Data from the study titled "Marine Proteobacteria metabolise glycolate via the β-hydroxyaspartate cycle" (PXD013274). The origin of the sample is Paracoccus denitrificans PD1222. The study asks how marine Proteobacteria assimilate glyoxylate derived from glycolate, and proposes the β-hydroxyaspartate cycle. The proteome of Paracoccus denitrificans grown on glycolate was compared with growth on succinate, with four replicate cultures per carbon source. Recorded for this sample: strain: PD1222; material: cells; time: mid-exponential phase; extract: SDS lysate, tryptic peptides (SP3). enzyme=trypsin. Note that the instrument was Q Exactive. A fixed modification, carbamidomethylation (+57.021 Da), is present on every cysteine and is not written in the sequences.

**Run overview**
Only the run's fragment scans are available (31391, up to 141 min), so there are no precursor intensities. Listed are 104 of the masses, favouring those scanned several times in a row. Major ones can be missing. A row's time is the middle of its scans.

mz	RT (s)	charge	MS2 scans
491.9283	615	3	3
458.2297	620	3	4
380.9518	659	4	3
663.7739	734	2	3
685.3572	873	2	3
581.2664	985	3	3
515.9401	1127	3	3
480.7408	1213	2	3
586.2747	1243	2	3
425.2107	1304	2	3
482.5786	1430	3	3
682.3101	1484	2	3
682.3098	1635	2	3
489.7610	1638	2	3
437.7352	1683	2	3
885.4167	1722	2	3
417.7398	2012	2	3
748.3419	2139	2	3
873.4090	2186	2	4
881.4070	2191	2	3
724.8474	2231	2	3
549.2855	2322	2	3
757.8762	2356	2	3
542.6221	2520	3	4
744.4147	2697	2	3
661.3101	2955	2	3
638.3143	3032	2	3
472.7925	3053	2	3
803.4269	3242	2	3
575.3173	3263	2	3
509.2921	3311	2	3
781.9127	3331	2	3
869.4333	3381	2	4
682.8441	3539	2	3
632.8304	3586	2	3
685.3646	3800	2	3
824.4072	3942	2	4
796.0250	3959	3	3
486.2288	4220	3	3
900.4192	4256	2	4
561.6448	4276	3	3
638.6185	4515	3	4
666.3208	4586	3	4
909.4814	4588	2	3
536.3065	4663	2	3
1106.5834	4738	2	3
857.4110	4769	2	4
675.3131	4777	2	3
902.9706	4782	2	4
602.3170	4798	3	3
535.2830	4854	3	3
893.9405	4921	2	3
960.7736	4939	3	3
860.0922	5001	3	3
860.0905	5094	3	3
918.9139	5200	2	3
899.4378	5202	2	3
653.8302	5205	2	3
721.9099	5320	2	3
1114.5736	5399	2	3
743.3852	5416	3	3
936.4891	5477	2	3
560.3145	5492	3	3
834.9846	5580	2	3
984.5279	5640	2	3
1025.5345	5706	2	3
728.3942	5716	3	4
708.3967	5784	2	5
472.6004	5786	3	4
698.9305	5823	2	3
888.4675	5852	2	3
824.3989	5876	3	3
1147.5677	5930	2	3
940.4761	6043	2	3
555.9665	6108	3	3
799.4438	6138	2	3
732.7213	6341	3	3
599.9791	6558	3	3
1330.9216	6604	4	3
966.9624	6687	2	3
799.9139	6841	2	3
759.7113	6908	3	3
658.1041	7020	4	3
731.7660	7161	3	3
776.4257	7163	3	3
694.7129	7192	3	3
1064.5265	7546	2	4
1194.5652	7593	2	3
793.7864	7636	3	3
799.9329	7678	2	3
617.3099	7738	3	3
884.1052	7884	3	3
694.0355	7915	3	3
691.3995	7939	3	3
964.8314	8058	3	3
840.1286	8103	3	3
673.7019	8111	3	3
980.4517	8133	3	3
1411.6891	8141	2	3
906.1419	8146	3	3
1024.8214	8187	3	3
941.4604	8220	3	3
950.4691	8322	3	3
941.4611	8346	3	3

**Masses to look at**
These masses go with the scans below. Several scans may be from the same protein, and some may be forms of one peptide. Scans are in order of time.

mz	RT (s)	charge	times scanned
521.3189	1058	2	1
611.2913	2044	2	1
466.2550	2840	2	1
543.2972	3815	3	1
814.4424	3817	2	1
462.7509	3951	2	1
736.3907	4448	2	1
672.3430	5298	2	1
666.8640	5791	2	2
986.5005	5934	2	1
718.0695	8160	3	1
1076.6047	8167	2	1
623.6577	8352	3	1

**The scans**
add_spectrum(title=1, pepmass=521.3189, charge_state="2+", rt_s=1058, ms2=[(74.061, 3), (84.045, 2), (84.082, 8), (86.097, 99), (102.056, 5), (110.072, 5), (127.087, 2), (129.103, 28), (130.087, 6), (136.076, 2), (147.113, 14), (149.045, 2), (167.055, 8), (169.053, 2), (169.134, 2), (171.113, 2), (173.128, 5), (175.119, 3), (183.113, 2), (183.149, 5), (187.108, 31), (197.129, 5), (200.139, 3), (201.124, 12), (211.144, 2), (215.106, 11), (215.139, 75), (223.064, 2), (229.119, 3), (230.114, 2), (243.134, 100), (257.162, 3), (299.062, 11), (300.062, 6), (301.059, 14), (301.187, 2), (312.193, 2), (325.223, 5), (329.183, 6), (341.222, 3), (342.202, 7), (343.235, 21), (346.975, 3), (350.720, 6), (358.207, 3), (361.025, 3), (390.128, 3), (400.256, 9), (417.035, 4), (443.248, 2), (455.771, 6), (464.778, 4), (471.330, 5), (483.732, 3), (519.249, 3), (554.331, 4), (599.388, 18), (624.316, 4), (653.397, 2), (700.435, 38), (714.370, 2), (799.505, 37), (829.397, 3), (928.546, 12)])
Assignments:
147.113	y1 +K
343.235	y3 +PV
471.330	y4 +K
599.388	y6 +GA
700.435	y7 +T
350.720	y7(2+)
799.505	y8 +V
400.256	y8(2+)
928.546	y9 +E
464.778	y9(2+)
243.134	b2 +IE
342.202	b3 +V
443.248	b4 +T
129.103	y1-H2O
130.087	y1-NH3
325.223	y3-H2O
455.771	y9-H2O(2+)
215.139	a2
169.134	internal PV-CO
173.128	internal VT-CO
183.113	internal VT-H2O
197.129	internal PV
200.139	internal AK
201.124	internal VT
229.119	internal EV
230.114	internal TGA
257.162	internal GAK
329.183	internal VTGA
358.207	internal TGAK
74.061	immonium T
84.045	immonium E-H2O
84.082	immonium K-NH3
86.097	immonium L/I
102.056	immonium E
Peptide call: IEVTGAKPVK
Match confidence: 99%
Protein: Toluene tolerance family protein (Pden_2034, A1B3N2)

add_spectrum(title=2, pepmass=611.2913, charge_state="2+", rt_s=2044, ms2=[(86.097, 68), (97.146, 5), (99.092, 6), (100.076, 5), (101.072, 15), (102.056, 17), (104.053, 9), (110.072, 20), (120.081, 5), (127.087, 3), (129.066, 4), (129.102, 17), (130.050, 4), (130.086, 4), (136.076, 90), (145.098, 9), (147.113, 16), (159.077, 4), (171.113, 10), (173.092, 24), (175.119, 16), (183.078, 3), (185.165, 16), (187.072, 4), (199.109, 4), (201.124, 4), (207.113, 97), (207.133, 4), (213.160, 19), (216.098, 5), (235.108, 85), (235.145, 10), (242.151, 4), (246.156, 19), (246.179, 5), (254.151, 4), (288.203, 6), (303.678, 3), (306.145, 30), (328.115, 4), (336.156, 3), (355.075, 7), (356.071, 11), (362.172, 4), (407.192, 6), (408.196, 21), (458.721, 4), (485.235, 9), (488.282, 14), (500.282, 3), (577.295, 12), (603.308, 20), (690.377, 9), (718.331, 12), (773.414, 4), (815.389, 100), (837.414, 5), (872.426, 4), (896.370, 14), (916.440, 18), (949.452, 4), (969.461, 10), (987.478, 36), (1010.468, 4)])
Assignments:
175.119	y1 +R
246.156	y2 +A
488.282	y4 +LE
603.308	y5 +D
718.331	y6 +D
815.389	y7 +P
408.196	y7(2+)
916.440	y8 +T
458.721	y8(2+)
987.478	y9 +A
235.108	b2 +AY
306.145	b3 +A
407.192	b4 +T
969.461	y9-H2O
485.235	y9-H2O(2+)
207.113	a2
145.098	internal AT-CO
171.113	internal TP-CO
173.092	internal AT
199.109	internal TP
328.115	internal PDD
336.156	internal YAT
86.097	immonium L/I
102.056	immonium E
136.076	immonium Y
Peptide call: AYATPDDLEAR
Match confidence: 99%
Protein: Alcohol dehydrogenase 2 (Pden_4549, A1BAR8)

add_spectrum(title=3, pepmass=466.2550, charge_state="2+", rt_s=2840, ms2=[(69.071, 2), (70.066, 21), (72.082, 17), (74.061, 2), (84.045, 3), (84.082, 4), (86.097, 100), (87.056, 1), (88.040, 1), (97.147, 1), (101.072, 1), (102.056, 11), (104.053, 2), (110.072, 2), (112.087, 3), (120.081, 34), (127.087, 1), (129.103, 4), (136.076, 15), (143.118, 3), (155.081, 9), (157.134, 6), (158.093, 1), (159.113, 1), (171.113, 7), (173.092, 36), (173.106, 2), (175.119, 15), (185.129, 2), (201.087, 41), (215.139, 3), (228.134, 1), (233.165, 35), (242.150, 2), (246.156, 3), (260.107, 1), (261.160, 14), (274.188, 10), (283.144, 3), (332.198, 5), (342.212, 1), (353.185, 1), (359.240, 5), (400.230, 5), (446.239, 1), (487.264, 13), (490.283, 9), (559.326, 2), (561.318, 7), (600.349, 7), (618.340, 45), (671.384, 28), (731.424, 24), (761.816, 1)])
Assignments:
175.119	y1 +R
246.156	y2 +A
359.240	y3 +L
490.283	y4 +M
561.318	y5 +A
618.340	y6 +G
731.424	y7 +I
201.087	b2 +AE
158.093	y1-NH3
342.212	y3-NH3
353.185	b4-H2O
173.092	a2
143.118	internal IG-CO
157.134	internal LA-CO
171.113	internal IG
185.129	internal LA
242.150	internal IGA
260.107	internal GAM
84.045	immonium E-H2O
86.097	immonium L/I
102.056	immonium E
104.053	immonium M
112.087	immonium R-NH3
Peptide call: AEIGAMLAR
Match confidence: 99%
Protein: Toluene tolerance family protein (Pden_2034, A1B3N2)
Probably mixed in: FIAISPAGR [z=2] - b2 261.160, b3 332.198, y4 400.230, y5 487.264, y6 600.349, y7 671.384

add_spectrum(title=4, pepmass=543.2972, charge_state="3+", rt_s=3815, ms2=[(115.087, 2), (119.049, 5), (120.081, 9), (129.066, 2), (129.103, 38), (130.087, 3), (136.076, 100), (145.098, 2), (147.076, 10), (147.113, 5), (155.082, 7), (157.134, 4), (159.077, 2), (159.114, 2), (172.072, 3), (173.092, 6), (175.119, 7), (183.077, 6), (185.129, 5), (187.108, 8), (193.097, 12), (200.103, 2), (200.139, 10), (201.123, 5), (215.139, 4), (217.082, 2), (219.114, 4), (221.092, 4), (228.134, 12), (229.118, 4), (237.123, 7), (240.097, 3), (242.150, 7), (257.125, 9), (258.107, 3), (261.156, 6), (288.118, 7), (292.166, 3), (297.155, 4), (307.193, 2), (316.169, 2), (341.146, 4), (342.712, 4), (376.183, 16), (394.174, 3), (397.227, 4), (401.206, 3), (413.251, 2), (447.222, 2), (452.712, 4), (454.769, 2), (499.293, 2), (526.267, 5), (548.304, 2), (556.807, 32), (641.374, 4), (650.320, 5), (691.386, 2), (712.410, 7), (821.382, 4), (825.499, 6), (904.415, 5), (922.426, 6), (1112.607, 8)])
Assignments:
147.076	y2 +AG
641.374	b6
712.410	b7 +A
825.499	b8 +L
413.251	b8(2+)
499.293	b10(2+) +TA
1112.607	b11 +D
556.807	b11(2+)
129.066	y2-H2O
257.125	y3-H2O
258.107	y3-NH3
454.769	b9-H2O(2+)
Peptide call: RKGDLAALTADLQQAG
Match confidence: 90%
Protein: Toluene tolerance family protein (Pden_2034, A1B3N2)

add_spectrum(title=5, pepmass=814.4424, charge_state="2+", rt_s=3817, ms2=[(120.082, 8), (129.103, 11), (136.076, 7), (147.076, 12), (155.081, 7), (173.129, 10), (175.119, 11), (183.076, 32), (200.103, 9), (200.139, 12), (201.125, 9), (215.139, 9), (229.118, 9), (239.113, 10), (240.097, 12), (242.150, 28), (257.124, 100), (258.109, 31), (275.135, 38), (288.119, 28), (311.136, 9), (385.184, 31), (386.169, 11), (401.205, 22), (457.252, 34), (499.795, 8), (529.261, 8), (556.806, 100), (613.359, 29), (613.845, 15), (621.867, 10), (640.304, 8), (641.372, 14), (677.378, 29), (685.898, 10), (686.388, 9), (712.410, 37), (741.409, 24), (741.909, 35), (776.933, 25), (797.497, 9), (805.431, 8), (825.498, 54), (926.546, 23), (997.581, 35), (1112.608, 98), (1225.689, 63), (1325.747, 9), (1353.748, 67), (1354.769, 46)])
The same neutral mass as scan 4, in a different charge state and at about the same time. Shared peaks include scan 4's b6, b7, b8, b11, b11(2+) and y2.
Assignments:
147.076	y2 +AG
275.135	y3 +Q
457.252	b4
641.372	b6 +LA
712.410	b7 +A
825.498	b8 +L
926.546	b9 +T
997.581	b10 +A
1112.608	b11 +D
556.806	b11(2+)
1225.689	b12 +L
1353.748	b13 +Q
677.378	b13(2+)
741.409	b14(2+) +Q
776.933	b15(2+) +A
257.124	y3-H2O
258.109	y3-NH3
385.184	y4-H2O
386.169	y4-NH3
797.497	a8
1325.747	a13
805.431	p-H2O(2+)
200.103	internal QA
201.125	internal DL-CO
215.139	internal LT
229.118	internal DL
242.150	internal LQ
288.119	internal TAD
401.205	internal LTAD
741.909	b14(2+) iso1
Peptide call: RKGDLAALTADLQQAG
Match confidence: 99%
Protein: Toluene tolerance family protein (Pden_2034, A1B3N2)

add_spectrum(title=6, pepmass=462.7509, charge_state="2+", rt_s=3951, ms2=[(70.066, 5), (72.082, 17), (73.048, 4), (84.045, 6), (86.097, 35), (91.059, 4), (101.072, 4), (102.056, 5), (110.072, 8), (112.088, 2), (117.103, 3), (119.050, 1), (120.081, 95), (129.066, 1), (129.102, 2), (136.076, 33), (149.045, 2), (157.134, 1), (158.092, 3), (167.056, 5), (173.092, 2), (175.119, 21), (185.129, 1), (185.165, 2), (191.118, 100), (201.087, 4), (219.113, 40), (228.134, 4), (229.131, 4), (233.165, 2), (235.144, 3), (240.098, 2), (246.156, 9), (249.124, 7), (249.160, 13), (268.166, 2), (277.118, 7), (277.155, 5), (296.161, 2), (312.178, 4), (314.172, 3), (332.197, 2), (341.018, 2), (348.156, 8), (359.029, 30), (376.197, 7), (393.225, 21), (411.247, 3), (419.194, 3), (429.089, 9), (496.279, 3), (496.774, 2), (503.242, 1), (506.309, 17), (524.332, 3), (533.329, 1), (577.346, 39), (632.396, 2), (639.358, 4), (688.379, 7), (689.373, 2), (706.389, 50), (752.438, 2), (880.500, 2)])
Assignments:
175.119	y1 +R
246.156	y2 +A
393.225	y3 +F
506.309	y4 +I
577.346	y5 +A
706.389	y6 +E
219.113	b2 +AF
348.156	b3 +E
419.194	b4 +A
158.092	y1-NH3
229.131	y2-NH3
376.197	y3-NH3
688.379	y6-H2O
191.118	a2
157.134	internal AI-CO
173.092	internal EA-CO
185.129	internal AI
201.087	internal EA
249.124	internal FE-CO
277.118	internal FE
296.161	internal EAI-H2O
314.172	internal EAI
332.197	internal AIF
84.045	immonium E-H2O
86.097	immonium L/I
102.056	immonium E
112.088	immonium R-NH3
120.081	immonium F
Peptide call: AFEAIFAR
Match confidence: 99%
Protein: Toluene tolerance family protein (Pden_2034, A1B3N2)
Probably mixed in: YLVQQLDLVHR [z=3] - b2 277.155, y2 312.178, y3 411.247, y4 524.332, y5 639.358, y6 752.438, y7 880.500

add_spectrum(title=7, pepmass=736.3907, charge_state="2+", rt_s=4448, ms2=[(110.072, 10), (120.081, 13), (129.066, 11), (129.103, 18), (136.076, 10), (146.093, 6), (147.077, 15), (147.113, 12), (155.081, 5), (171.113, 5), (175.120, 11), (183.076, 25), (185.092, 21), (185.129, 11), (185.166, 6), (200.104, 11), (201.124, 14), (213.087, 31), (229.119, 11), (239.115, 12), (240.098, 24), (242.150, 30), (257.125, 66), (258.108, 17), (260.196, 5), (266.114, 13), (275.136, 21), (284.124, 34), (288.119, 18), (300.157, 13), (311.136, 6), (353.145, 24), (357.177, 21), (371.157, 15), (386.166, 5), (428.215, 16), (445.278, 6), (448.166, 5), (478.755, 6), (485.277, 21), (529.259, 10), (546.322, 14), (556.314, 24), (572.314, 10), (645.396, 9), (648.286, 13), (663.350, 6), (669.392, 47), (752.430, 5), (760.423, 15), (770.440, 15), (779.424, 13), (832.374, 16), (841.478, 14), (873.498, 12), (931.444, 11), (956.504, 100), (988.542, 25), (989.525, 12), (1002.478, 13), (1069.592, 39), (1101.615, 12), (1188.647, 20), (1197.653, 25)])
Relative to scan 4, the neutral mass is about 156.10 Da lighter. The peaks in common include scan 4's y2. Moved by the same mass, divided by the ion's charge: scan 4's b6 to 485.277 (b5 here), b7 to 556.314 (b6 here), b8 to 669.392 (b7 here), b11 to 956.504 (b10 here), b11(2+) to 478.755 (b10(2+) here).
Assignments:
147.077	y2 +AG
275.136	y3 +Q
485.277	b5
556.314	b6 +A
669.392	b7 +L
770.440	b8 +T
841.478	b9 +A
956.504	b10 +D
478.755	b10(2+)
1069.592	b11 +L
1197.653	b12 +Q
663.350	b13(2+) +Q
129.066	y2-H2O
257.125	y3-H2O
258.108	y3-NH3
386.166	y4-NH3
284.124	b3-NH3
752.430	b8-H2O
288.119	internal TAD
300.157	internal DLA
357.177	internal DLQ
428.215	internal ADLQ
Peptide call: KGDLAALTADLQQAG
Match confidence: 99%
Protein: Toluene tolerance family protein (Pden_2034, A1B3N2)

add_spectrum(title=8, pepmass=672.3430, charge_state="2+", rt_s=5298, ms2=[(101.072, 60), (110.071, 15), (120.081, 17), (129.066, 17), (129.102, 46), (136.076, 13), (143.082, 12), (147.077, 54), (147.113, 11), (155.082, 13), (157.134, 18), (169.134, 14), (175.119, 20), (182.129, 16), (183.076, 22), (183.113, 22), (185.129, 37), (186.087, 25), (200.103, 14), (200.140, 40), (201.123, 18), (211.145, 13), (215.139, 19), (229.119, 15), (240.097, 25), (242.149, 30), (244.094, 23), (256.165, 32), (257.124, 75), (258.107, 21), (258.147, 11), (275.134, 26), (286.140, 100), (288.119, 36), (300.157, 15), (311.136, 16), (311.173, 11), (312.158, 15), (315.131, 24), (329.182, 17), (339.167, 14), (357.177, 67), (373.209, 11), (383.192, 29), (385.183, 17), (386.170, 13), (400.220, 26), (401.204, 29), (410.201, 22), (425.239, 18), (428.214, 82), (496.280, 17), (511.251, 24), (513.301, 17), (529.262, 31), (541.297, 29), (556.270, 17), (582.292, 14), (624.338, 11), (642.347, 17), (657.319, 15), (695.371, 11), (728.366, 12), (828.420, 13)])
Against scan 7, the neutral mass is about 128.10 Da lighter. The peaks in common include that scan's y2 and y3. Shifted by that mass: scan 7's b5 to 357.177 (b4 here), b6 to 428.214 (b5 here), b7 to 541.297 (b6 here), b8 to 642.347 (b7 here).
Assignments:
147.077	y2 +AG
275.134	y3 +Q
286.140	b3 +GDL
357.177	b4 +A
428.214	b5 +A
541.297	b6 +L
642.347	b7 +T
129.066	y2-H2O
257.124	y3-H2O
258.107	y3-NH3
385.183	y4-H2O
386.170	y4-NH3
339.167	b4-H2O
410.201	b5-H2O
624.338	b7-H2O
695.371	b8-H2O
258.147	a3
329.182	a4
400.220	a5
513.301	a6
256.165	internal LAA
288.119	internal TAD
300.157	internal DLA
401.204	internal LTAD
101.072	immonium Q
Peptide call: GDLAALTADLQQAG
Match confidence: 99%
Protein: Toluene tolerance family protein (Pden_2034, A1B3N2)

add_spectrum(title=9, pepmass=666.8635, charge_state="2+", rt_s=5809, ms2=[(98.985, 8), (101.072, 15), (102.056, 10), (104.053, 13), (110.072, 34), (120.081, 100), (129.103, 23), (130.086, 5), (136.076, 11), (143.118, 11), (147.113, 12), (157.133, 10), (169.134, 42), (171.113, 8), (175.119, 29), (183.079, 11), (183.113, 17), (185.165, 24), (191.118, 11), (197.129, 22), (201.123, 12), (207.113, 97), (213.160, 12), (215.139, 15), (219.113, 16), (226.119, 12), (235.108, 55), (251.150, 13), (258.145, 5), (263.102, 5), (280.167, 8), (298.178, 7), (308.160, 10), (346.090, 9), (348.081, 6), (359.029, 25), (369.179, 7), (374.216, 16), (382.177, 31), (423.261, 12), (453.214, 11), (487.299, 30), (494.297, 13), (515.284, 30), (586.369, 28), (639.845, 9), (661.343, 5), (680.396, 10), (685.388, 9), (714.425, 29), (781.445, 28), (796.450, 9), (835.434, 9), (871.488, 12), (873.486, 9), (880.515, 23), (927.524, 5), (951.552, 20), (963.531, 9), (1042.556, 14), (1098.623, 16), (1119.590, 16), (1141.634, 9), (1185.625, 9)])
Assignments:
147.113	y1 +K
423.261	y3 +YL
494.297	y4 +A
680.396	y6 +SV
781.445	y7 +T
880.515	y8 +V
951.552	y9 +A
1098.623	y10 +F
235.108	b2 +SF
382.177	b3 +F
453.214	b4 +A
129.103	y1-H2O
130.086	y1-NH3
207.113	a2
258.145	internal SVA
120.081	immonium F
136.076	immonium Y
Peptide call: SFFAVTSVAYLK
Match confidence: 99%
Protein: Toluene tolerance family protein (Pden_2034, A1B3N2)

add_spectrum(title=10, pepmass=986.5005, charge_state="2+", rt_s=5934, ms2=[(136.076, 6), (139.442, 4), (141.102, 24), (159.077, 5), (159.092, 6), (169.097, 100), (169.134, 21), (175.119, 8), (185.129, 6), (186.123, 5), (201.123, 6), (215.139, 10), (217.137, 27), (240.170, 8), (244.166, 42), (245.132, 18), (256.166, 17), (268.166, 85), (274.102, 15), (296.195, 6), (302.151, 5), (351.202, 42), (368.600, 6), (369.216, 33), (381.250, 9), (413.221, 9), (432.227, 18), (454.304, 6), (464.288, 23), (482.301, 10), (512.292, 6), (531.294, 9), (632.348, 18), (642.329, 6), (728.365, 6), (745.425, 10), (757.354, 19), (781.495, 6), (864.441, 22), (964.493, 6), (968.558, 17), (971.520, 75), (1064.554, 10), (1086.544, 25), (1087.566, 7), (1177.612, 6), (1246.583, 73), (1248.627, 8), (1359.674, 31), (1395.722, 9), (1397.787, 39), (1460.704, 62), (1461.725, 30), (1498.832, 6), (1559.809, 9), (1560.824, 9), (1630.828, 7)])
Assignments:
244.166	y2 +PK
432.227	y4 +GM
531.294	y5 +V
632.348	y6 +T
745.425	y7 +L
971.520	y9 +PE
1086.544	y10 +D
1246.583	y11 +C
1359.674	y12 +I
1460.704	y13 +T
1559.809	y14 +V
1630.828	y15 +A
864.441	y16(2+) +P
245.132	b2 +LM
413.221	b4 +PA
512.292	b5 +V
217.137	a2
141.102	internal PA-CO
169.097	internal PA
201.123	internal VT
215.139	internal TI
268.166	internal PAV
369.216	internal PAVT
482.301	internal PAVTI
642.329	internal PAVTIC
1560.824	y14 iso1
Peptide call: LMPAVTICDPELTVGMPK
Match confidence: 99%
Protein: Alcohol dehydrogenase 2 (Pden_4549, A1BAR8)

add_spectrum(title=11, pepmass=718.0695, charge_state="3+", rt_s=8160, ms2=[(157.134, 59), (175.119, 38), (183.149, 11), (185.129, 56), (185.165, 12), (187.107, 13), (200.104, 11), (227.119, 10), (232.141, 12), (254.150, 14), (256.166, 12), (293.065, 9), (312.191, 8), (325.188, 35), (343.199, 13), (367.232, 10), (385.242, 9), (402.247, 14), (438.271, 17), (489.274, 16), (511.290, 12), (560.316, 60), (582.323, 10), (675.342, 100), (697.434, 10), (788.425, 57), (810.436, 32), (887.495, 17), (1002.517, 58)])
Assignments:
175.119	y1 +R
232.141	y2 +G
402.247	y4 +GL
489.274	y5 +S
560.316	y6 +A
675.342	y7 +D
788.425	y8 +L
887.495	y9 +V
1002.517	y10 +D
185.129	b2 +AL
256.166	b3 +A
343.199	b4 +S
325.188	b4-H2O
438.271	b5-H2O
157.134	a2
200.104	internal AQ
312.191	internal PIT
385.242	internal LASL
511.290	internal PITAQ
582.323	internal PITAQA
Peptide call: ALASLPITAQALDVLDASGLGR
Match confidence: 99%
Protein: Alcohol dehydrogenase 2 (Pden_4549, A1BAR8)

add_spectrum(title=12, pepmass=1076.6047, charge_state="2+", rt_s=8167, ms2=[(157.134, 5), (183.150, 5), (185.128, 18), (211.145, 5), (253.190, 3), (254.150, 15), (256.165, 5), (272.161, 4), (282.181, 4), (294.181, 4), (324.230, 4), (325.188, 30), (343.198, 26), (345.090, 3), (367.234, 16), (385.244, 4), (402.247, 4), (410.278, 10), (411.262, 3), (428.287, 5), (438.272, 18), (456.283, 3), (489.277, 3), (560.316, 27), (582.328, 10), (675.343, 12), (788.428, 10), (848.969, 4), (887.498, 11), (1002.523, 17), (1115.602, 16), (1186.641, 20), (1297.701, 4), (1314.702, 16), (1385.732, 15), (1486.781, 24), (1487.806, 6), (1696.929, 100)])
The same neutral mass as scan 11, at another charge and at about the same time. The peaks in common include that scan's b4, y4, y5, y6, y7, y8, y9 and y10.
Assignments:
402.247	y4
489.277	y5 +S
560.316	y6 +A
675.343	y7 +D
788.428	y8 +L
887.498	y9 +V
1002.523	y10 +D
1115.602	y11 +L
1186.641	y12 +A
1314.702	y13 +Q
1385.732	y14 +A
1486.781	y15 +T
1696.929	y17 +PI
848.969	y17(2+)
185.128	b2 +AL
256.165	b3 +A
343.198	b4 +S
456.283	b5 +L
325.188	b4-H2O
438.272	b5-H2O
157.134	a2
428.287	a5
183.150	internal LP-CO
211.145	internal LP
254.150	internal LAS-H2O
272.161	internal LAS
324.230	internal LPI
385.244	internal LASL
411.262	internal SLPI
582.328	internal PITAQA
Peptide call: ALASLPITAQALDVLDASGLGR
Match confidence: 99%
Protein: Alcohol dehydrogenase 2 (Pden_4549, A1BAR8)

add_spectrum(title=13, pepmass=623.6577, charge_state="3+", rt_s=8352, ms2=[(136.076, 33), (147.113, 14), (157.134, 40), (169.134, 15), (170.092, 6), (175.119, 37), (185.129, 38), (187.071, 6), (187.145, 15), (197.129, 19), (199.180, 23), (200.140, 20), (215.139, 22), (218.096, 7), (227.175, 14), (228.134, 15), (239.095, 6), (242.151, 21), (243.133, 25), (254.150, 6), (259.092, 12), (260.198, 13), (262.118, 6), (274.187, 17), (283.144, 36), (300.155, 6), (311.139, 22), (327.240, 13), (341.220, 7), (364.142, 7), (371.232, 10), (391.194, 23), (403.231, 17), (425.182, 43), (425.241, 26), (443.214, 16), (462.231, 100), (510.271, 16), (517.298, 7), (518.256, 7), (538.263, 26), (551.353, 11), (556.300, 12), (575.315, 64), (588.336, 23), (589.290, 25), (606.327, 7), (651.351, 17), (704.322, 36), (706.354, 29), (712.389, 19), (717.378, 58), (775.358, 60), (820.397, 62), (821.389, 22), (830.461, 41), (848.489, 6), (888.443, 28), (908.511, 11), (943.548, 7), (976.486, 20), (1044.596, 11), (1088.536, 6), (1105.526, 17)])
Assignments:
175.119	y1 +R
391.194	y3 +SE
462.231	y4 +A
575.315	y5 +L
706.354	y6 +M
820.397	y7 +N
976.486	y9 +GV
1105.526	y10 +E
311.139	b2 +YF
425.182	b3 +N
538.263	b4 +I
651.351	b5 +I
283.144	a2
510.271	a4
300.155	internal IEG
341.220	internal NII
136.076	immonium Y
Peptide call: YFNIIIEGVNMLASER
Match confidence: 99%
Protein: Toluene tolerance family protein (Pden_2034, A1B3N2)
Probably mixed in: LAEEIVGLTLLEAQELK [z=3] - y1 147.113, b2 185.129, y2 260.198, b4 443.214, y4 517.298, b5 556.300, y5 588.336, b7 712.389, y6 717.378, y7 830.461, y8 943.548, y9 1044.596

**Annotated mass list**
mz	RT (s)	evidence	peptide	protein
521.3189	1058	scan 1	IEVTGAKPVK	Toluene tolerance family protein (A1B3N2)
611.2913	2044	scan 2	AYATPDDLEAR	Alcohol dehydrogenase 2 (A1BAR8)
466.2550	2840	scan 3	AEIGAMLAR	Toluene tolerance family protein (A1B3N2)
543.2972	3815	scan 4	RKGDLAALTADLQQAG	Toluene tolerance family protein (A1B3N2)
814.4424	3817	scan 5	RKGDLAALTADLQQAG	Toluene tolerance family protein (A1B3N2)
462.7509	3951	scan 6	AFEAIFAR	Toluene tolerance family protein (A1B3N2)
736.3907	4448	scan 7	KGDLAALTADLQQAG	Toluene tolerance family protein (A1B3N2)
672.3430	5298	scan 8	GDLAALTADLQQAG	Toluene tolerance family protein (A1B3N2)
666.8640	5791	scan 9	SFFAVTSVAYLK	Toluene tolerance family protein (A1B3N2)
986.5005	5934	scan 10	LMPAVTICDPELTVGMPK	Alcohol dehydrogenase 2 (A1BAR8)
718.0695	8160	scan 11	ALASLPITAQALDVLDASGLGR	Alcohol dehydrogenase 2 (A1BAR8)
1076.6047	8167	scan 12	ALASLPITAQALDVLDASGLGR	Alcohol dehydrogenase 2 (A1BAR8)
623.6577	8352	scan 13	YFNIIIEGVNMLASER	Toluene tolerance family protein (A1B3N2)

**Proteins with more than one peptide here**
- Scans 1, 3, 4, 5, 6, 7, 8, 9 and 13: 8 peptides of Toluene tolerance family protein (Pden_2034, A1B3N2). These scans cover residues 62-69, 120-141 and 161-201 of its 201 residues.
- Scans 2, 10, 11 and 12: 3 peptides of Alcohol dehydrogenase 2 (Pden_4549, A1BAR8). These scans cover residues 42-63, 174-191 and 236-246 of its 381 residues.